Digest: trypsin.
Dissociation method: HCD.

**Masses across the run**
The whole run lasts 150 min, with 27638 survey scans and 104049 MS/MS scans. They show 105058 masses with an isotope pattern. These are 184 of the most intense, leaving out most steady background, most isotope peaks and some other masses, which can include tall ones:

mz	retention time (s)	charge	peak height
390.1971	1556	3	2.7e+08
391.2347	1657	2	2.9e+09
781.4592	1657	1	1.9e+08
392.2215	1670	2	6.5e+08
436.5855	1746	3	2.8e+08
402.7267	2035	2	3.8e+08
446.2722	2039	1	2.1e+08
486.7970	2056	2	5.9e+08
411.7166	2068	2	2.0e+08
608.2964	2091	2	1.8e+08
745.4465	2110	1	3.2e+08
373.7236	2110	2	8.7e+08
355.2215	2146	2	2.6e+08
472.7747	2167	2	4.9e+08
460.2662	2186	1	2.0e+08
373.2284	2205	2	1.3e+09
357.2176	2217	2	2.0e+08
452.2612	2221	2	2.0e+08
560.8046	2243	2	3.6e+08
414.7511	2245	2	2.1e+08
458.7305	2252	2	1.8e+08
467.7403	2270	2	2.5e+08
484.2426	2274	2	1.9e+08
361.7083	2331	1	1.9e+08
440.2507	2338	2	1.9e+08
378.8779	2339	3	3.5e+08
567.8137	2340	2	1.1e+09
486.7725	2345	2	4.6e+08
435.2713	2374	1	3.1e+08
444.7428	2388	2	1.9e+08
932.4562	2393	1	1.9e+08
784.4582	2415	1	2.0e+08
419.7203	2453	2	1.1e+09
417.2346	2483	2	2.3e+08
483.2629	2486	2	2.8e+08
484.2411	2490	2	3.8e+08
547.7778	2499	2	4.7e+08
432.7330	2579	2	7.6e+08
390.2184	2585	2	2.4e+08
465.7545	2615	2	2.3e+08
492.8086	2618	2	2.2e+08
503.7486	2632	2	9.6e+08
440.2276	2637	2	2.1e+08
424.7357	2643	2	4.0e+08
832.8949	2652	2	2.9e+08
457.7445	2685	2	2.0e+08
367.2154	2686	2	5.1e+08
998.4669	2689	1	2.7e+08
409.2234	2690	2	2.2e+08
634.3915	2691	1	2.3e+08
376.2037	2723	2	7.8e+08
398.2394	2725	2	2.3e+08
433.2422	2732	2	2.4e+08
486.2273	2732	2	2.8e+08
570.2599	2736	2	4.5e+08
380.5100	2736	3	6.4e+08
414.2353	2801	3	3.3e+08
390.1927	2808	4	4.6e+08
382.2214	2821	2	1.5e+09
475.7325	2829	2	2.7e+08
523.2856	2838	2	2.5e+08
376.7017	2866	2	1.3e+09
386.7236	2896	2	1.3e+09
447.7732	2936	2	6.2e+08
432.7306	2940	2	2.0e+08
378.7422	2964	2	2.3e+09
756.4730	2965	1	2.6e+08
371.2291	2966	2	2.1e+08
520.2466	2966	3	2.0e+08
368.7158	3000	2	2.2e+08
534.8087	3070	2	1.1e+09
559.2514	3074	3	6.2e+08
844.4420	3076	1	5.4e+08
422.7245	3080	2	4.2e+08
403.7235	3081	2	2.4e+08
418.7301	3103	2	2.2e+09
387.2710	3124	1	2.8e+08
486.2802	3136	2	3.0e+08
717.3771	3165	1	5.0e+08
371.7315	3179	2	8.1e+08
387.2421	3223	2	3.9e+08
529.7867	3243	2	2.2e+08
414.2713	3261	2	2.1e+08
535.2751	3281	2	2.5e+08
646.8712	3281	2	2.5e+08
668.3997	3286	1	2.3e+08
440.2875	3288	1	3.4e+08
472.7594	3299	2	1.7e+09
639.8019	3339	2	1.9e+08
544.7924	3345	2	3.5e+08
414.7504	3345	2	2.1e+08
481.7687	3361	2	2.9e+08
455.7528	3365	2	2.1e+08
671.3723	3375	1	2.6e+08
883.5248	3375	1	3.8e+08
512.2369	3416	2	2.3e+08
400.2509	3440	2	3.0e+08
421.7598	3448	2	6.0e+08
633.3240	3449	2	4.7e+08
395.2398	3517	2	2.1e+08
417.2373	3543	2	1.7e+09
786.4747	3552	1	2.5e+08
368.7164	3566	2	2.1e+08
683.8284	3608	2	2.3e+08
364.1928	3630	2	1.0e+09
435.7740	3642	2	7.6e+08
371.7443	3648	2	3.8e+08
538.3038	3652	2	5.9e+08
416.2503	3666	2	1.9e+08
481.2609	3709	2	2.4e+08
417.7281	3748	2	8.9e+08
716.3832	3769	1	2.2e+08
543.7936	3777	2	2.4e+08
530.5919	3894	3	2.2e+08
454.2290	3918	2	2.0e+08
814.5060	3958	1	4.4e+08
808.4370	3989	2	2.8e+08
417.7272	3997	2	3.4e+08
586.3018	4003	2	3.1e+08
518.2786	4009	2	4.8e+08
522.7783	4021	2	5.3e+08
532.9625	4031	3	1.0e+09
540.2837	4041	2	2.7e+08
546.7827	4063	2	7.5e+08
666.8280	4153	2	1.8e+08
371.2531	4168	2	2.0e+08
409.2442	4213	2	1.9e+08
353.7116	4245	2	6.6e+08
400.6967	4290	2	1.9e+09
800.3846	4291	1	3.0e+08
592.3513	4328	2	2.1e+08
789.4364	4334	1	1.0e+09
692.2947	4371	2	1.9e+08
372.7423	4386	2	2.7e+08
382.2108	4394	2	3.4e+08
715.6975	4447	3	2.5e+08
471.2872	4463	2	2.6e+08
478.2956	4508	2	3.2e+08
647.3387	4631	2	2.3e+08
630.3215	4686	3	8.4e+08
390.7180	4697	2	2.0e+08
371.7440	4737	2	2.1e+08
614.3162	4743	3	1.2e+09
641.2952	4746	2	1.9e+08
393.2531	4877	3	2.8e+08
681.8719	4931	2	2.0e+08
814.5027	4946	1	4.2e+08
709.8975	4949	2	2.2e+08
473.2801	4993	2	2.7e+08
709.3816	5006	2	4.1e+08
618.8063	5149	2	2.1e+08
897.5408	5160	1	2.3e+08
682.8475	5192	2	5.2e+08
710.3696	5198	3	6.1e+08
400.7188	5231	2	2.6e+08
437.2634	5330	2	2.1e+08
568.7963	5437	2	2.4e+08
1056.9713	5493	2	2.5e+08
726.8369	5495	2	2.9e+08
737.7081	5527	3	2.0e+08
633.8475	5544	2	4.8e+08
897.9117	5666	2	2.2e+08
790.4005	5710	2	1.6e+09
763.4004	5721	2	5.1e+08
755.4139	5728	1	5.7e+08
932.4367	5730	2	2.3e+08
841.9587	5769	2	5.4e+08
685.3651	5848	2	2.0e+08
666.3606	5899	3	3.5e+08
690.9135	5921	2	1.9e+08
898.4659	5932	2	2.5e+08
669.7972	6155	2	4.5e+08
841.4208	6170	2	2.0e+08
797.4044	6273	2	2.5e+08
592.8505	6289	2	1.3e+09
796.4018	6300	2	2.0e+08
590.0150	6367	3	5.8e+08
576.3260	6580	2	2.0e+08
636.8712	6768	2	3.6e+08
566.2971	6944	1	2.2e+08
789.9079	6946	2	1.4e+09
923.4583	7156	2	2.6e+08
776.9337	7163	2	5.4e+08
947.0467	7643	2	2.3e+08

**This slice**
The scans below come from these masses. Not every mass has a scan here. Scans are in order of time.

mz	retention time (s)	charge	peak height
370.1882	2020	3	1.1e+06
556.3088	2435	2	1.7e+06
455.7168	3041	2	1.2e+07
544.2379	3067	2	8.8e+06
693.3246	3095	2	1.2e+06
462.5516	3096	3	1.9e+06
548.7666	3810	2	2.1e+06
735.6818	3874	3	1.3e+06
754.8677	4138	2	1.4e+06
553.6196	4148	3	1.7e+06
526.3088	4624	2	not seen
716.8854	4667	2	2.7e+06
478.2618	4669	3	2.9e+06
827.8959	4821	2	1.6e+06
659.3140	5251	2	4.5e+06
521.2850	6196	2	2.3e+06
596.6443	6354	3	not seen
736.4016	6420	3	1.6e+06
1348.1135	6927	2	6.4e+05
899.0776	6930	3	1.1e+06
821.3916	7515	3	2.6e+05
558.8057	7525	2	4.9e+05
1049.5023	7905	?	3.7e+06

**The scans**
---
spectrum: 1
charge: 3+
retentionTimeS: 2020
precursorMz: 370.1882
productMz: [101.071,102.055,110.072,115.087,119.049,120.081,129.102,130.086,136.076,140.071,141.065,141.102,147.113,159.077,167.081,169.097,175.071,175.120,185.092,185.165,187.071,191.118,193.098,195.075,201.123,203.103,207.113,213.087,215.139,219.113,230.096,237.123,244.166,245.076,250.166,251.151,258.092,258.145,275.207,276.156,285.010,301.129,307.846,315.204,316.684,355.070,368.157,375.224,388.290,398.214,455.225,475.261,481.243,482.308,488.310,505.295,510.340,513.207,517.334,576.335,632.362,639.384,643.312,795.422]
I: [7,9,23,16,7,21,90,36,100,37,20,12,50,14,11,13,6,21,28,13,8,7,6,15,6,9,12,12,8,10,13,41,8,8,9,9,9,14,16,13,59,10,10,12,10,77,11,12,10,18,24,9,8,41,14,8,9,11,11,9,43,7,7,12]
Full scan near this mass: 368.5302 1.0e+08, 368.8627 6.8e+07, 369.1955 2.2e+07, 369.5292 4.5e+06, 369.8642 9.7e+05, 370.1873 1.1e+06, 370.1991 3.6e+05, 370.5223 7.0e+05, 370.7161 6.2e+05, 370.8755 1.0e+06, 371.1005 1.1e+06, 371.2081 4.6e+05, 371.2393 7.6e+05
Ion assignments: imm Y 136.076, y1-H2O 129.102, y1 147.113, y6 632.362, y1-NH3 130.086, a2 185.092, y7²⁺ 398.214, b2-H2O 195.075, y2-H2O 258.145, y2 276.156, b2 213.087, y7 795.422, y3 375.224, y6²⁺ 316.684, imm E 102.055
Peptide call: PDTYIGSVEK [0.99]

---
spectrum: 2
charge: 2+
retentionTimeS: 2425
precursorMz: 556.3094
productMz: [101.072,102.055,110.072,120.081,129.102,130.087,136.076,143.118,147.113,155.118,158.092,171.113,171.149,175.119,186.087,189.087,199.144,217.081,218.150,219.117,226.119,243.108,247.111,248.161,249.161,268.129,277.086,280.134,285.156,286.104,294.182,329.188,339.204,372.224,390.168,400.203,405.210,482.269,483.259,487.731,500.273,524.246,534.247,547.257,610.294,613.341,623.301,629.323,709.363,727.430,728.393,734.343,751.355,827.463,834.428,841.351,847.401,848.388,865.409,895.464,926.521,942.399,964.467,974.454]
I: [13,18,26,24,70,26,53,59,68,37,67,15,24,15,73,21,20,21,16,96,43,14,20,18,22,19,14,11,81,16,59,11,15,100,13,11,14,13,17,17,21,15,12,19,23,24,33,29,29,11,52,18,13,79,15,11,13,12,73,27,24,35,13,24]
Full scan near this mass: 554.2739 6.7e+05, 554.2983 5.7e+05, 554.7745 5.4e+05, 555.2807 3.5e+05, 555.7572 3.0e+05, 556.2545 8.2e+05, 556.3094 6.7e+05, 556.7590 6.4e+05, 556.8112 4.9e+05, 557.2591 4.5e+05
Ion assignments: y3 372.224, b3 285.156, y7 827.463, b2 186.087, y1-H2O 129.102, y1 147.113, a2 158.092, y6 728.393, y5 629.323, y1-NH3 130.087, y8 926.521, b3-NH3 268.129, imm E 102.055, y4-NH3 483.259, imm Q 101.072, y4-H2O 482.269
Peptide call: NAVVVEQPQK [0.99]

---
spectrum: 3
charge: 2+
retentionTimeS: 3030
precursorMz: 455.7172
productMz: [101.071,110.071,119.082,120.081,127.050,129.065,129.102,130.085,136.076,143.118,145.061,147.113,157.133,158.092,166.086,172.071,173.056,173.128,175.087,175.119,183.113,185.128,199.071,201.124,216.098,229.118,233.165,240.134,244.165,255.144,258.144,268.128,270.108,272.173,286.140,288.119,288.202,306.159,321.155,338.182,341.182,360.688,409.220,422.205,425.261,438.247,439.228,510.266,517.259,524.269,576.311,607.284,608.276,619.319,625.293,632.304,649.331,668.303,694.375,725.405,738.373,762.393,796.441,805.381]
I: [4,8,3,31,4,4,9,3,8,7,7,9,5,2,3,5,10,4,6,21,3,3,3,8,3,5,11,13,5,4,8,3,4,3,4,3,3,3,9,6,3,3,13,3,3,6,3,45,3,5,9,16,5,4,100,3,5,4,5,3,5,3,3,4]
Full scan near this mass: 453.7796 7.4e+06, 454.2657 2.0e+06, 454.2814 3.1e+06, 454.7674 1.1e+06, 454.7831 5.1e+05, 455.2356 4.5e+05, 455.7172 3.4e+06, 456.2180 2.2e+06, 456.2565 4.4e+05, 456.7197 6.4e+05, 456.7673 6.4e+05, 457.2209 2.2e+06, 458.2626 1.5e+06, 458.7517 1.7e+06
Ion assignments: y5 625.293, y4 510.266, y1 175.119, y5-H2O 607.284, y3 409.220, b2 173.056, y2-NH3 321.155, imm Y 136.076, a3 258.144, internal ID-CO 201.124, a2 145.061, y2 338.182, y6 738.373, internal ID 229.118, internal DTA-H2O 270.108, b3 286.140, b3-H2O 268.128, internal DTA 288.119, y6-H2O²⁺ 360.688, y1-NH3 158.092
Peptide call: DGIDTAYR [0.99]

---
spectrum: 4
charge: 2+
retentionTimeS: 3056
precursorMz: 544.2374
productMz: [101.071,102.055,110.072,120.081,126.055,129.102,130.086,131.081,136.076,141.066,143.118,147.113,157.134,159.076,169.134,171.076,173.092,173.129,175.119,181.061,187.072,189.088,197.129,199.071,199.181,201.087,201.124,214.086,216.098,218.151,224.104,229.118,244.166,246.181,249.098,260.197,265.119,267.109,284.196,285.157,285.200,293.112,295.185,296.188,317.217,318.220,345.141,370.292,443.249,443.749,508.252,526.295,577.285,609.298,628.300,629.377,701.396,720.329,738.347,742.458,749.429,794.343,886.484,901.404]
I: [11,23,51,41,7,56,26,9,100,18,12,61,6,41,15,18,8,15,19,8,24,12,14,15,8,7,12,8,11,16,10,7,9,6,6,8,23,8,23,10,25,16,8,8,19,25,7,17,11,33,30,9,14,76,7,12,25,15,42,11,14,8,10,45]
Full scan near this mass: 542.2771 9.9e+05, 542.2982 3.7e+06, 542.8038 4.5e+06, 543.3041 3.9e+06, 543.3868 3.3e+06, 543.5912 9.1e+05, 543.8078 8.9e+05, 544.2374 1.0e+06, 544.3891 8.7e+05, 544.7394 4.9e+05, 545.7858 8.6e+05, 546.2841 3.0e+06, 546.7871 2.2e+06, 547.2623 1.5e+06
Ion assignments: imm Y 136.076, y5 609.298, y7 901.404, y6 738.347, a2 159.076, imm F 120.081, y4 508.252, b2 187.072, imm E 102.055, y1 175.119, y6-H2O 720.329
Peptide call: GEYETGFER [0.99]

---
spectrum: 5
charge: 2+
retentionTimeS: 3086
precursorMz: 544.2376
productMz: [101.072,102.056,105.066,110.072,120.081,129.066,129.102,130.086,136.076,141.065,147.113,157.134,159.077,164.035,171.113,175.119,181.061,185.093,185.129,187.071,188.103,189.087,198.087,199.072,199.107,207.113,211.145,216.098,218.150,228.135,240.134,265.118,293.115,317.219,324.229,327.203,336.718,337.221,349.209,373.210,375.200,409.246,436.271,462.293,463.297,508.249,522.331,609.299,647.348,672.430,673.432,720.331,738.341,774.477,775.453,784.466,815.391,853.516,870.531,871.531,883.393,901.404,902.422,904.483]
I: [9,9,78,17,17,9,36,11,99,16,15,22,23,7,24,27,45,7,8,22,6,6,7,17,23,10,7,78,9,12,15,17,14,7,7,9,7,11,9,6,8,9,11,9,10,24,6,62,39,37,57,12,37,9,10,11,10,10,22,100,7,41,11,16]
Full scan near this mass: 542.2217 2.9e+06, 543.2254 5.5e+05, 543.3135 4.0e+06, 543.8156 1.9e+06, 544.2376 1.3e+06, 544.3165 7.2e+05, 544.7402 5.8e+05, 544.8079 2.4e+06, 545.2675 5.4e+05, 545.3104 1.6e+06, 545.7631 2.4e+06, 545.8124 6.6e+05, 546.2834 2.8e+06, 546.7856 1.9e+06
The same precursor as scan 4. The peaks in common include scan 4's b2, y1, y4, y5, y6 and y7.
Ion assignments: imm Y 136.076, y5 609.299, y7 901.404, y6 738.341, y1 175.119, y4 508.249, a2 159.077, b2 187.071, imm F 120.081, y6-H2O 720.331, imm E 102.056, y7-H2O 883.393
Peptide call: GEYETGFER [0.99]
Probable co-eluting peptide: SQPTPIITTK [z=2] - y1 147.113, b2 216.098, y3 349.209, y4 462.293, y6 672.430, y8 870.531

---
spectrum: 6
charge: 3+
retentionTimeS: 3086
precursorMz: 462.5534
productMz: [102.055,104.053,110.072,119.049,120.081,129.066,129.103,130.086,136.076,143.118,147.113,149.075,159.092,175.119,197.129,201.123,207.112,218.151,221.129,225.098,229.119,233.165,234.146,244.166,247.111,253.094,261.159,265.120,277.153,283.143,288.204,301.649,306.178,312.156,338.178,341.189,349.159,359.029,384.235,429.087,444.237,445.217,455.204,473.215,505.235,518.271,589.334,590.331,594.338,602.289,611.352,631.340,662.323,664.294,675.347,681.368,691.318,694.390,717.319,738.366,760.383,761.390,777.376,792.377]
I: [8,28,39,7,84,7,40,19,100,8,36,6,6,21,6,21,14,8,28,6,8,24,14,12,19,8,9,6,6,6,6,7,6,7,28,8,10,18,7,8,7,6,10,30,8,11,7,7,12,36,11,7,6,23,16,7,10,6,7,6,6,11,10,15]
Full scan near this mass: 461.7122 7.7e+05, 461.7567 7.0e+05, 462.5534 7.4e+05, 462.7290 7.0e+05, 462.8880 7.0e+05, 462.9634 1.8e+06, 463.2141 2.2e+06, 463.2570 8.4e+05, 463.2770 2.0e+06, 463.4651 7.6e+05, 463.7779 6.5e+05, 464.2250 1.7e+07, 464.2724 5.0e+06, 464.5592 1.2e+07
Ion assignments: imm F 120.081, imm H 110.072, y5 602.289, b4 473.215, y1 175.119, b4-H2O 455.204, y4 505.235, y5²⁺ 301.649, internal PVD 312.156, y6 717.319, b2 225.098, a4 445.217
Peptide call: HSTFPVDPNTDR [0.99]

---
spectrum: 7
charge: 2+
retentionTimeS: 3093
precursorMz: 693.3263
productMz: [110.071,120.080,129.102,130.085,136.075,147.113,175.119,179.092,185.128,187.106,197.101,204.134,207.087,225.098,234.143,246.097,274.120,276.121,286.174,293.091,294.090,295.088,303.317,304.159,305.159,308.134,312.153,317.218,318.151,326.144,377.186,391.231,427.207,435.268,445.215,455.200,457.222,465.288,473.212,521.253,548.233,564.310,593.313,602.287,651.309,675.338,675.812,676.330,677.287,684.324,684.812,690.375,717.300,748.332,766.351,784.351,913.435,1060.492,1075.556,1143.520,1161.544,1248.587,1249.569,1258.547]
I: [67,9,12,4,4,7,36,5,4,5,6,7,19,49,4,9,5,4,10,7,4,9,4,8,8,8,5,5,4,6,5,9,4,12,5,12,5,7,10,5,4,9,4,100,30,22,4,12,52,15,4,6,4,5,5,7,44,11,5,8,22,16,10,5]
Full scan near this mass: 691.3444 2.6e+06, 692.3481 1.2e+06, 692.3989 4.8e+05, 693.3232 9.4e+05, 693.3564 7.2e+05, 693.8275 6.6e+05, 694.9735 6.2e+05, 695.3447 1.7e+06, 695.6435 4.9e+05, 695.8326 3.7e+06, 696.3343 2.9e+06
Same neutral mass as scan 6, at another charge and at about the same time. The peaks in common include that scan's b2, b4, y1 and y5.
Ion assignments: y5 602.287, imm H 110.071, b2 225.098, y8 913.435, y1 175.119, y10 1161.544, b2-H2O 207.087, y11 1248.587, parent-H2O²⁺ 684.324, b4-H2O 455.200, y9 1060.492, b4 473.212, imm F 120.080, b3-H2O 308.134, b7 784.351, b3 326.144, a2 197.101, a4 445.215, y8²⁺ 457.222, b7-H2O 766.351, internal PVD 312.153, parent-NH3²⁺ 684.812
Peptide call: HSTFPVDPNTDR [0.99]

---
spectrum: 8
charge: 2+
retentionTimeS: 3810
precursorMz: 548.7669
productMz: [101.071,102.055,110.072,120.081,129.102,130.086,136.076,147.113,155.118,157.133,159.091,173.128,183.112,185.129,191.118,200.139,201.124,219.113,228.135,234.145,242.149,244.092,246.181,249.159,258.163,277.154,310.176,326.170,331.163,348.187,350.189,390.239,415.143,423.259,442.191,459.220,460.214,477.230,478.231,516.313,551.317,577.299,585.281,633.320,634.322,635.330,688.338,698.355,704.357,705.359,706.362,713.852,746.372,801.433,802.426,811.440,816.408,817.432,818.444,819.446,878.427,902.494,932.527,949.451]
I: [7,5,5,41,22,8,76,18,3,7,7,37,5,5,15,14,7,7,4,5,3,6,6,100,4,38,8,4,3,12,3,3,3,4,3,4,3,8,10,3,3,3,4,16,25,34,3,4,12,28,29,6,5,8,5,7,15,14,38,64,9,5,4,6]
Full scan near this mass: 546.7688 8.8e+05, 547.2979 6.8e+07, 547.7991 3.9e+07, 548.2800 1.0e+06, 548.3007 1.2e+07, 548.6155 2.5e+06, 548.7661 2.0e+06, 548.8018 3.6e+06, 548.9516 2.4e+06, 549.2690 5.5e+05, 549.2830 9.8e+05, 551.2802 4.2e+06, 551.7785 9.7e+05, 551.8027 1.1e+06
Ion assignments: imm Y 136.076, imm F 120.081, y5 635.330, y1-H2O 129.102, y1 147.113, a2 191.118, y7 878.427, y1-NH3 130.086, y2 310.176, imm Q 101.071, b2 219.113, y8 949.451, y6-NH3 746.372, y3 423.259, internal PDI 326.170
Peptide call: FADQPDIYK [0.99]

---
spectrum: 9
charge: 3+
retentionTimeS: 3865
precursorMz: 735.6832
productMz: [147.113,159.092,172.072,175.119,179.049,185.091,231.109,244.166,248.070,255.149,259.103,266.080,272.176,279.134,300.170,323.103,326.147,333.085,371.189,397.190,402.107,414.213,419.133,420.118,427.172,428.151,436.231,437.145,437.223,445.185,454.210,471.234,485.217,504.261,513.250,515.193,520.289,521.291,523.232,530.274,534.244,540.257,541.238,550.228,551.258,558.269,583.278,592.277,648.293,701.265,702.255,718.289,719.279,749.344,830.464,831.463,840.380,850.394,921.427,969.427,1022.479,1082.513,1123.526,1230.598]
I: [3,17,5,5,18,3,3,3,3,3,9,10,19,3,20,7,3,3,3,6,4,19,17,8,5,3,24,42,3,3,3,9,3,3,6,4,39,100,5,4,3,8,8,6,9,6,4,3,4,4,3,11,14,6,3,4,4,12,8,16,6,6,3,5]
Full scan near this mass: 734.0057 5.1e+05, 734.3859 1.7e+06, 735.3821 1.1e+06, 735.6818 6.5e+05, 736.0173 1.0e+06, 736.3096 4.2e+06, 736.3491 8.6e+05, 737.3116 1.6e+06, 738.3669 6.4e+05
Ion assignments: b9 969.427, y8 850.394, y9 921.427, y10 1022.479, b10 1082.513, y7 749.344, b11-H2O²⁺ 583.278, y6 648.293, b8 840.380, b11²⁺ 592.277, y5 534.244, b9²⁺ 485.217, y1 147.113, y11 1123.526
Peptide call: SANHTLTDELTTATTNTNGDK [0.90]

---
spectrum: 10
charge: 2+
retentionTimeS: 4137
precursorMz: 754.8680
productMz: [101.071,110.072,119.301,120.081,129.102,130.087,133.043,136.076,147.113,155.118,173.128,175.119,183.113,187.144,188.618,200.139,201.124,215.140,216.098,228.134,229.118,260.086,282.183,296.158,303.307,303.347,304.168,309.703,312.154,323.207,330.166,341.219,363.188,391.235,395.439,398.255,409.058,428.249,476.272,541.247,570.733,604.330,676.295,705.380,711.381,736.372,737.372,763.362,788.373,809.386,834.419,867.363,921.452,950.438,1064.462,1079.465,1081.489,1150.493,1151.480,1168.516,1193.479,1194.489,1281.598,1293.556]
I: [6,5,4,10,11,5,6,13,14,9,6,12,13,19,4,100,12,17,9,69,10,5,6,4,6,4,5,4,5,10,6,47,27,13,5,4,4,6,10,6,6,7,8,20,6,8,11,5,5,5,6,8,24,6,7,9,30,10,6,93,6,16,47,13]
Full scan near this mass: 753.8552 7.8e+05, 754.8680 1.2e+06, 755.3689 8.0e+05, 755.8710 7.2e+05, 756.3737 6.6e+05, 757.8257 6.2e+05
Ion assignments: a2 200.139, y10 1168.516, b2 228.134, y11 1281.598, b3 341.219, y9 1081.489, y3 363.188, y8 921.452, y6 705.380, y1 147.113, internal LS-H2O 183.113, internal LS 201.124, y1-H2O 129.102, y4 476.272, b3-H2O 323.207, y5 604.330, y9-NH3 1064.462, internal ISE 330.166, internal LS-CO 173.128, imm Q 101.071, y9²⁺ 541.247, y7 834.419, y10-NH3 1151.480, imm C(cam) 133.043, b4 428.249, y1-NH3 130.087, internal ISE-H2O 312.154
Peptide call: NLLSC[Carbamidomethyl]SETQISEK [0.99]

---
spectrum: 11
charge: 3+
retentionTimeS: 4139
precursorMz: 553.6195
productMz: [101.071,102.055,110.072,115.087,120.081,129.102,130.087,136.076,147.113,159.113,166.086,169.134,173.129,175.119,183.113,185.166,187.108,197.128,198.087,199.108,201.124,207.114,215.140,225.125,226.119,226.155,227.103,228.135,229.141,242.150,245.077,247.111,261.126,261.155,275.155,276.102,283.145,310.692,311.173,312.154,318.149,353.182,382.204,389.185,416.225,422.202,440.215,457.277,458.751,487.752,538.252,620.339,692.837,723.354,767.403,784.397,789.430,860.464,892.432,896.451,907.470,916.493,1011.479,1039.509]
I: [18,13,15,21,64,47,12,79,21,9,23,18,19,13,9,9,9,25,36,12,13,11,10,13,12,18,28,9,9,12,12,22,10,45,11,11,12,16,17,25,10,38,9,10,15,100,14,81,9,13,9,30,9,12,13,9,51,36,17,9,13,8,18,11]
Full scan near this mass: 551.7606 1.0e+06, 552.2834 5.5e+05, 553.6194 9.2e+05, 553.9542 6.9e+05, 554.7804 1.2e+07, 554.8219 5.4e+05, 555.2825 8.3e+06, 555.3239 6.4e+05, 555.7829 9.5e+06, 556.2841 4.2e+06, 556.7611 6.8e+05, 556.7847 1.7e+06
Ion assignments: y4 457.277, imm Y 136.076, imm F 120.081, y1-H2O 129.102, y2 261.155, y5 620.339, internal PVD 312.154, y1 147.113, y8 1011.479, b2 226.155, internal PVN 311.173, b8 892.432, y7-NH3²⁺ 440.215, imm E 102.055, y6 767.403, y1-NH3 130.087, b9 1039.509, b5²⁺ 275.155, y7 896.451, internal PEPVD 538.252, y4²⁺ 229.141, b7²⁺ 382.204
Peptide call: PKPEPVDEFYPVNK [0.99]

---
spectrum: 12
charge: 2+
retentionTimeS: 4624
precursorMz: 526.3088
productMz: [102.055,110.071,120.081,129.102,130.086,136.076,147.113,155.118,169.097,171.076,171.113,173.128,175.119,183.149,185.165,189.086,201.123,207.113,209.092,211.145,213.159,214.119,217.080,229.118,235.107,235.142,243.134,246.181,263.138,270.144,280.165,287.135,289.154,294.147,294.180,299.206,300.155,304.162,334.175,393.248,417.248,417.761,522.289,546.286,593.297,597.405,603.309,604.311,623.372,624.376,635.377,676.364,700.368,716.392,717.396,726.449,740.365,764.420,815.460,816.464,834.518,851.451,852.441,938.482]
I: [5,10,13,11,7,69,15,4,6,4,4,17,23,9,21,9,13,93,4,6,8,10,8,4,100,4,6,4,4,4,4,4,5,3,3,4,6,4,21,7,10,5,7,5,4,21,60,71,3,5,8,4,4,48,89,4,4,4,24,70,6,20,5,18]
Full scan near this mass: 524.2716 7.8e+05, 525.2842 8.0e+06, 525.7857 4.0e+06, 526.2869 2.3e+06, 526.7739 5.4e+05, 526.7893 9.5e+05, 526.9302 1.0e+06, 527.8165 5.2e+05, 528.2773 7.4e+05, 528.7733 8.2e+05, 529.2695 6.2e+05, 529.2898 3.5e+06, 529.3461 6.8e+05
Ion assignments: y1 175.119, y5 597.405, a1 102.055, b7 764.420, y5²⁺ 299.206, b2-H2O 209.092, y6 726.449
Peptide call: EPVEPIVLR [0.90]

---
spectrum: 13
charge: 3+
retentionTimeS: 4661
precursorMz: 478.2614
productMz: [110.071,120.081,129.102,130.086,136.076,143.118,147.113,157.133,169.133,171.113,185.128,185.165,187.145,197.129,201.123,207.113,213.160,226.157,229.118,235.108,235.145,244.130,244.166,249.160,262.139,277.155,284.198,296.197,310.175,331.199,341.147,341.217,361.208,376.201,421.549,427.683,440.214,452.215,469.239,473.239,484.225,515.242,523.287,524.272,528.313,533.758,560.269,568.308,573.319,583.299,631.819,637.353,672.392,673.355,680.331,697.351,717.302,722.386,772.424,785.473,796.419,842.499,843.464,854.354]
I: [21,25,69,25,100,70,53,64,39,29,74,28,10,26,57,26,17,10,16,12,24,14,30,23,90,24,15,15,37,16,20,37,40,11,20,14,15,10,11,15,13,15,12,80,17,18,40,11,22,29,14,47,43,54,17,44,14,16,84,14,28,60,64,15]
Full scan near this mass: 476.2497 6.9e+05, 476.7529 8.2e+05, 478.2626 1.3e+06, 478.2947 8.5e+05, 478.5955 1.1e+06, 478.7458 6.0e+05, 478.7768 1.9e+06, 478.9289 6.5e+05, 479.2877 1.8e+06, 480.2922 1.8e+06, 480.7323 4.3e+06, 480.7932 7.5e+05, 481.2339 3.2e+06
Ion assignments: imm Y 136.076, y2 262.139, y4 524.272, y1-H2O 129.102, a2 201.123, y1 147.113, y5 637.353, b6 697.351, y3 361.208, y5-H2O²⁺ 310.175, b7 796.419, y1-NH3 130.086, internal PEN 341.147, b6-NH3 680.331, b2 229.118, internal PENV 440.214, y2-H2O 244.130, internal KPEN 469.239
Peptide call: DLKPENVLYVDK [0.99]

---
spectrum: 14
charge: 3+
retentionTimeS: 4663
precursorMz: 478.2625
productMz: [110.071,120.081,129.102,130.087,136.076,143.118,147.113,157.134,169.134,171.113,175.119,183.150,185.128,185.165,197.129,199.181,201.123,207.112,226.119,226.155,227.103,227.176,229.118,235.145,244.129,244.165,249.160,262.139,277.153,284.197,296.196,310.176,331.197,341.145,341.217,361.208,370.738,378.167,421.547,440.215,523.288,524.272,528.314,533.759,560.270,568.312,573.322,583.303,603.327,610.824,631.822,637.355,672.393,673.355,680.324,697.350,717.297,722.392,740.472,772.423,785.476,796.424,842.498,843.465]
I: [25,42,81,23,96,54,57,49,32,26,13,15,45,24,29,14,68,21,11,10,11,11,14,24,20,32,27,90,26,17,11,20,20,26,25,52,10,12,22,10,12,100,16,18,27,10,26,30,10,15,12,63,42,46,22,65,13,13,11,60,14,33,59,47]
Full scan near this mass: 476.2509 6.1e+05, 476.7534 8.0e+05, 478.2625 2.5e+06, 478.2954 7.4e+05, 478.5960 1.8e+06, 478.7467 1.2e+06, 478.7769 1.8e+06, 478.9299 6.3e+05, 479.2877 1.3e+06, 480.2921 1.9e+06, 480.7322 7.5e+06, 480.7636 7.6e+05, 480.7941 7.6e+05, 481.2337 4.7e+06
The same precursor as scan 13 and at about the same time. The peaks in common include that scan's b2, b6, b7, y1, y2, y3, y4 and y5.
Ion assignments: y4 524.272, imm Y 136.076, y2 262.139, y1-H2O 129.102, a2 201.123, b6 697.350, y5 637.355, y1 147.113, y3 361.208, b7 796.424, b5 583.303, internal PEN 341.145, y1-NH3 130.087, b6-NH3 680.324, y5-H2O²⁺ 310.176, y2-H2O 244.129, b2 229.118, internal YVD 378.167, internal PENV 440.215
Peptide call: DLKPENVLYVDK [0.99]

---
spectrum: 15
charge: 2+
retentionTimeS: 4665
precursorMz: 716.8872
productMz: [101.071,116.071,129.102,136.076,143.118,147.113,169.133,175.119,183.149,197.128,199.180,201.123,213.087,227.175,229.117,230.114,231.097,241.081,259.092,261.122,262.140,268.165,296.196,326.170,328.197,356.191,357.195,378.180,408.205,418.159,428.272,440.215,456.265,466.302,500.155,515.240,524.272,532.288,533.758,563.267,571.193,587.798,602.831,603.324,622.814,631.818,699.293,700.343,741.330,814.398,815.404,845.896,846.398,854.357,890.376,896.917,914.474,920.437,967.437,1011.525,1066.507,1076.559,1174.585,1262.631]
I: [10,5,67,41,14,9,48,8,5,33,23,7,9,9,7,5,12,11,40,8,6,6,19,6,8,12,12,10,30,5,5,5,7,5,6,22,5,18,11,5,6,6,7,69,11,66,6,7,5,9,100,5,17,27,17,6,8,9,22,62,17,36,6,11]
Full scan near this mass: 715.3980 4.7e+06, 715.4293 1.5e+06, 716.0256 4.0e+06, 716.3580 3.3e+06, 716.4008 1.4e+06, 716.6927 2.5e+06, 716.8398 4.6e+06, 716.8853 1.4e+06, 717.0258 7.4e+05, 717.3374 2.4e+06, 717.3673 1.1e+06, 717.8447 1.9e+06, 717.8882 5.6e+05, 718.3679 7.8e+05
The same neutral mass as scan 13, in a different charge state and at about the same time. The peaks in common include scan 13's b2, y1, y2 and y4.
Ion assignments: y1-H2O 129.102, imm Y 136.076, y9 1076.559, y1 147.113, y10²⁺ 602.831, b2 229.117, a2 201.123, y2 262.140, y4 524.272
Peptide call: DLKPENVLYVDK [0.90]

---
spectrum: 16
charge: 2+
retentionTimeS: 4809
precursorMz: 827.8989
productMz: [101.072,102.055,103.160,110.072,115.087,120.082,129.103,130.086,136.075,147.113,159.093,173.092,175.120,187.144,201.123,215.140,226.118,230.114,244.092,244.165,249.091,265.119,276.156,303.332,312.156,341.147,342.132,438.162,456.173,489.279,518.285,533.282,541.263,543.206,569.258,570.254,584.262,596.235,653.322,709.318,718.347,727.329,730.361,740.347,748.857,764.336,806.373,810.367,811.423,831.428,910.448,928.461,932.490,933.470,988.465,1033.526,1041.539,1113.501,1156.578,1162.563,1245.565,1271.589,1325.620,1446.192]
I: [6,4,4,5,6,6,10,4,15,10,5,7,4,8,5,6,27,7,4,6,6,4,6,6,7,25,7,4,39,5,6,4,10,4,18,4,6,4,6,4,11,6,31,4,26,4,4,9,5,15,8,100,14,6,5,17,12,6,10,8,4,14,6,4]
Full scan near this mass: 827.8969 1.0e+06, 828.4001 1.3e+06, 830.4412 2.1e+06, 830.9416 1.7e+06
Ion assignments: y9 1033.526, imm Y 136.075, y7 831.428, y8 932.490, y6 718.347, y10 1162.563, b3-H2O 312.156, y11 1325.620, b2 201.123, y4 489.279, y1 175.120, imm E 102.055, b7-H2O 806.373
Peptide call: LSEYETTLNDLNSR [0.99]

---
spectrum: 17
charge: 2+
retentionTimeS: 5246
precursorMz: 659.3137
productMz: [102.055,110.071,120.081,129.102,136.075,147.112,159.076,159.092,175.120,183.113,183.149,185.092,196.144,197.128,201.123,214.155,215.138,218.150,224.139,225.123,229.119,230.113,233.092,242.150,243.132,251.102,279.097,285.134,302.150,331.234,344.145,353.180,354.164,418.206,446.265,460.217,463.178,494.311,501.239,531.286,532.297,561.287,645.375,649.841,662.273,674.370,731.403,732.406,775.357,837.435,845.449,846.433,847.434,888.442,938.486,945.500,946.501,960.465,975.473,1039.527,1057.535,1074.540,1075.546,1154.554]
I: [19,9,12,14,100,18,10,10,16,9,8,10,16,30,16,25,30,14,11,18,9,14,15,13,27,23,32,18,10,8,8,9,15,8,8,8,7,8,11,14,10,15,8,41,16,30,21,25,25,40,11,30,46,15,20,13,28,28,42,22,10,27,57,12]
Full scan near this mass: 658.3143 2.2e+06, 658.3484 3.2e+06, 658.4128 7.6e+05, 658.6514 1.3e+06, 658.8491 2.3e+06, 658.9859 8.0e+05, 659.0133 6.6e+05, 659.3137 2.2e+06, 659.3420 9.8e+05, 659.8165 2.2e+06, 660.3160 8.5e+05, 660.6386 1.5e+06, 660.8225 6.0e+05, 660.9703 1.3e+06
Ion assignments: imm Y 136.075, y7 837.435, b2 279.097, y6 674.370, a2 251.102, y9 1039.527, y8 938.486, y1 147.112, y2-NH3 201.123, y5 561.287, y2 218.150, y1-H2O 129.102, y10 1154.554, internal LDD 344.145, y4 446.265, y3 331.234, b4-H2O 463.178
Peptide call: YDTTYLDDIAK [0.99]

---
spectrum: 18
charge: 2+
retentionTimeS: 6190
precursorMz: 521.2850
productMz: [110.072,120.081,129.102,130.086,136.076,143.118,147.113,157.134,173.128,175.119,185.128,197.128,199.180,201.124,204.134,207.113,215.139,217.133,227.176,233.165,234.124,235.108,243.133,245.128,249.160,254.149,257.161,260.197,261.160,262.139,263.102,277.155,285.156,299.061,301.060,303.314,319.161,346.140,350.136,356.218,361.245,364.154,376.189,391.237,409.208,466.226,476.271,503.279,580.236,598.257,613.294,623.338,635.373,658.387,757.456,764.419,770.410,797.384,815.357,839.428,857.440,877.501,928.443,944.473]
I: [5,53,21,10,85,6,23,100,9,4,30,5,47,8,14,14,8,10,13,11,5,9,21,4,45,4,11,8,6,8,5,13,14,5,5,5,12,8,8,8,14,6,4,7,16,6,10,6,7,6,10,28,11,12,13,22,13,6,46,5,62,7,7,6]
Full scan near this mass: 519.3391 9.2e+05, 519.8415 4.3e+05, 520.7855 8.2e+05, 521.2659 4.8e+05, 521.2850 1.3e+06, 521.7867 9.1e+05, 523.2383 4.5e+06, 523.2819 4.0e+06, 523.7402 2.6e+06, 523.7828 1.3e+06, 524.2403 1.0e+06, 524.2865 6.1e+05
Ion assignments: a2 157.134, y7 857.440, imm F 120.081, b2 185.128, y5 623.338, y1 147.113, y1-H2O 129.102, y3 361.245, y6 770.410, y4 476.271, y1-NH3 130.086, y2 260.197, y7-H2O 839.428, b3-H2O 254.149
Peptide call: ALSFFDTLK [0.99]

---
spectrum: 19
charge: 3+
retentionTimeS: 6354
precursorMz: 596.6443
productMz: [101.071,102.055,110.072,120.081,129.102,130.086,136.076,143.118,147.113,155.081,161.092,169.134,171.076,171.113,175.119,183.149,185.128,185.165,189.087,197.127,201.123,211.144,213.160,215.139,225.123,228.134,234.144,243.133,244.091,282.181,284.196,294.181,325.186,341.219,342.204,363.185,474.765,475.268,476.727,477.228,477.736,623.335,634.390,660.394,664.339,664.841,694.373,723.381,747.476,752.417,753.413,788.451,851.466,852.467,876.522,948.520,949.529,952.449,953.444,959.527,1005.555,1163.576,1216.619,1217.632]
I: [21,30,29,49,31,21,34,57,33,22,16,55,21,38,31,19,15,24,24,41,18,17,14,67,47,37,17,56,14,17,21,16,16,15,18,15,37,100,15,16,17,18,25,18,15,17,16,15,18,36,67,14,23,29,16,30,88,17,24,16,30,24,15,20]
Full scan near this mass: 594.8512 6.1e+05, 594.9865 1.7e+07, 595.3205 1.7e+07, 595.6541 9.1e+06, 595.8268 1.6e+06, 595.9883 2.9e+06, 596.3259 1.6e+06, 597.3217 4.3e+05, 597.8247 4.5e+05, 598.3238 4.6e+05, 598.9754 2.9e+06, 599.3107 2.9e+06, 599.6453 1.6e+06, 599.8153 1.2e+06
Ion assignments: imm F 120.081, y8²⁺ 474.765, y1 147.113, y1-H2O 129.102, y8 948.520, imm E 102.055, y5 634.390, imm Q 101.071, y1-NH3 130.086, b8²⁺ 477.736, y2 294.181
Peptide call: [Gln->pyro-Glu]-QKTEELQNEAINLFK [0.25]

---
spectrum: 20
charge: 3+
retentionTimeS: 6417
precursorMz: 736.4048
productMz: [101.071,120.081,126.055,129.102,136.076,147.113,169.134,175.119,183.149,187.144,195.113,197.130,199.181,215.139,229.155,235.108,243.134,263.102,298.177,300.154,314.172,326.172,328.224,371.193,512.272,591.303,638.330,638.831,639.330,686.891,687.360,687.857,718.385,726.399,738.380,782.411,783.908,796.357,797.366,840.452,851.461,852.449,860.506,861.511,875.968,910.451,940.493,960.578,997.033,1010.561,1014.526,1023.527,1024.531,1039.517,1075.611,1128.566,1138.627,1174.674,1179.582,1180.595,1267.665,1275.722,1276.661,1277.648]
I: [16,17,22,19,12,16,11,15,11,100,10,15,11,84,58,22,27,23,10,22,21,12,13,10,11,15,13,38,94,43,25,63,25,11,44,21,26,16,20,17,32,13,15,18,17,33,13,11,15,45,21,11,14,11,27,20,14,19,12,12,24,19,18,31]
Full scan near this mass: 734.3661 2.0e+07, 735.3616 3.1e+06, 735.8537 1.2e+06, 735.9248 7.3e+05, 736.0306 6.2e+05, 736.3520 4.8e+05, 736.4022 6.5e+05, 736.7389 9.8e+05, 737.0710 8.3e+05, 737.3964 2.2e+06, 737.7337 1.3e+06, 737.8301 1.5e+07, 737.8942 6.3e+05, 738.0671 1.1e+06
Ion assignments: a2 187.144, b2 215.139, y2 229.155, y9 1010.561, y14²⁺ 783.908, y11 1267.665, internal AID 300.154, internal LEA 314.172, y16²⁺ 875.968, y15²⁺ 840.452, imm Q 101.071, y18²⁺ 997.033, b2-H2O 197.130, y10 1138.627, y17²⁺ 940.493, b3 328.224, y13²⁺ 726.399, internal IEQ 371.193
Peptide call: TLLEAIDAIEQPSRPTDKPL [0.99]

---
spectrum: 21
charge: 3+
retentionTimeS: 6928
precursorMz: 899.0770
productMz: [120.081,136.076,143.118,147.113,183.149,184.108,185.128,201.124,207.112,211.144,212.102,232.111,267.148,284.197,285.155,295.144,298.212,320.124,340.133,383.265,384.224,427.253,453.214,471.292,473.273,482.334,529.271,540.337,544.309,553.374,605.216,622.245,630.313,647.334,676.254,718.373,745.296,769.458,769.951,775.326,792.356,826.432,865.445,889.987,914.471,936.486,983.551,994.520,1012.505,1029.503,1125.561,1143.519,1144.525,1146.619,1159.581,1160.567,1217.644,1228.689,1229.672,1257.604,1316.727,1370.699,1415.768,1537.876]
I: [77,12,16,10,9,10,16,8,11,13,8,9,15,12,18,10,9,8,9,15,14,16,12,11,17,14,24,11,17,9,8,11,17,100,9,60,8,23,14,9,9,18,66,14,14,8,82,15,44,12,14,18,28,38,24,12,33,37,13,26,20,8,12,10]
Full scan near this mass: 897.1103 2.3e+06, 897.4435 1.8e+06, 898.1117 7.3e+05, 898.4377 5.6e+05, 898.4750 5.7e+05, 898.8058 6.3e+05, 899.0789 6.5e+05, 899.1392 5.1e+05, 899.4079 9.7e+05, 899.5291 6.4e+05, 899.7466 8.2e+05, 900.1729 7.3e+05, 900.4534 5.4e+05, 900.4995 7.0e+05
Ion assignments: y6 647.334, imm F 120.081, y8 865.445, y7 718.373, y9 1012.505, y10 1159.581, y6-NH3 630.313, imm Y 136.076, internal AVL 284.197, a2 207.112, b6 622.245, y1 147.113, b7-NH3 676.254, b8 792.356, b8-NH3 775.326, b6-NH3 605.216
Peptide call: AYSDNAAVLDSENDAFFFAPNSTTK [0.90]

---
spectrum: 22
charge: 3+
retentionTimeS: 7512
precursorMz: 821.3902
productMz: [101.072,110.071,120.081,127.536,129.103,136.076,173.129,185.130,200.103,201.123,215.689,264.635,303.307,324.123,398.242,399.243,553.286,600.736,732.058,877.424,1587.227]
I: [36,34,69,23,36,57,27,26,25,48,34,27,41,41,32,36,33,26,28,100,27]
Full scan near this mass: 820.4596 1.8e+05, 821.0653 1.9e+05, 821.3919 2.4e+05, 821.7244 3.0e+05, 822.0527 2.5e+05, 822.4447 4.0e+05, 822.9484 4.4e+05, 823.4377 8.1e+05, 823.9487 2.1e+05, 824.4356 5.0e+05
Ion assignments: none made
Peptide call: unidentified

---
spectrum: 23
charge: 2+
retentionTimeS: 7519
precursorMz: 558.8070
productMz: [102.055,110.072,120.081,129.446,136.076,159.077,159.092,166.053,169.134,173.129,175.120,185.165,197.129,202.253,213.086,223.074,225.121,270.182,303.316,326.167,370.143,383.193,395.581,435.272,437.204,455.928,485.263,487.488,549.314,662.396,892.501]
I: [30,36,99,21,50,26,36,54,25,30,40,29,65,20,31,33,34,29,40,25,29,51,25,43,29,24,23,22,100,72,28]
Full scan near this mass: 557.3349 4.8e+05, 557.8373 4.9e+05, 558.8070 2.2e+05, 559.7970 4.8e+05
Ion assignments: y4 549.314, imm F 120.081, y5 662.396, a2 197.129, y3 435.272, y1 175.120, b2 225.121, imm E 102.055, b4-H2O 437.204, y7 892.501, a3 326.167
Peptide call: [Gln->pyro-Glu]-QIETINFLR [0.99]

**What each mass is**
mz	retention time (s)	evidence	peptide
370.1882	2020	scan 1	PDTYIGSVEK
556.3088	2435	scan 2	NAVVVEQPQK
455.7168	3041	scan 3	DGIDTAYR
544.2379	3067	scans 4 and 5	GEYETGFER
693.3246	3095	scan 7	HSTFPVDPNTDR
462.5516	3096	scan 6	HSTFPVDPNTDR
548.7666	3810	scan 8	FADQPDIYK
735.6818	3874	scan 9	SANHTLTDELTTATTNTNGDK
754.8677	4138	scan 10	NLLSC[Carbamidomethyl]SETQISEK
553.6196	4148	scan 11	PKPEPVDEFYPVNK
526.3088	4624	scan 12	EPVEPIVLR
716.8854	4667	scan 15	DLKPENVLYVDK
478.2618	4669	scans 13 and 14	DLKPENVLYVDK
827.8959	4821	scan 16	LSEYETTLNDLNSR
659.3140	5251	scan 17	YDTTYLDDIAK
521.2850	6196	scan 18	ALSFFDTLK
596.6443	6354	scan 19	[Gln->pyro-Glu]-QKTEELQNEAINLFK (only a guess)
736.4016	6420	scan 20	TLLEAIDAIEQPSRPTDKPL
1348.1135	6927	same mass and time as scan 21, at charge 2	AYSDNAAVLDSENDAFFFAPNSTTK
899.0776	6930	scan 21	AYSDNAAVLDSENDAFFFAPNSTTK
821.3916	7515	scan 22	unlabelled
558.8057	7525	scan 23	[Gln->pyro-Glu]-QIETINFLR
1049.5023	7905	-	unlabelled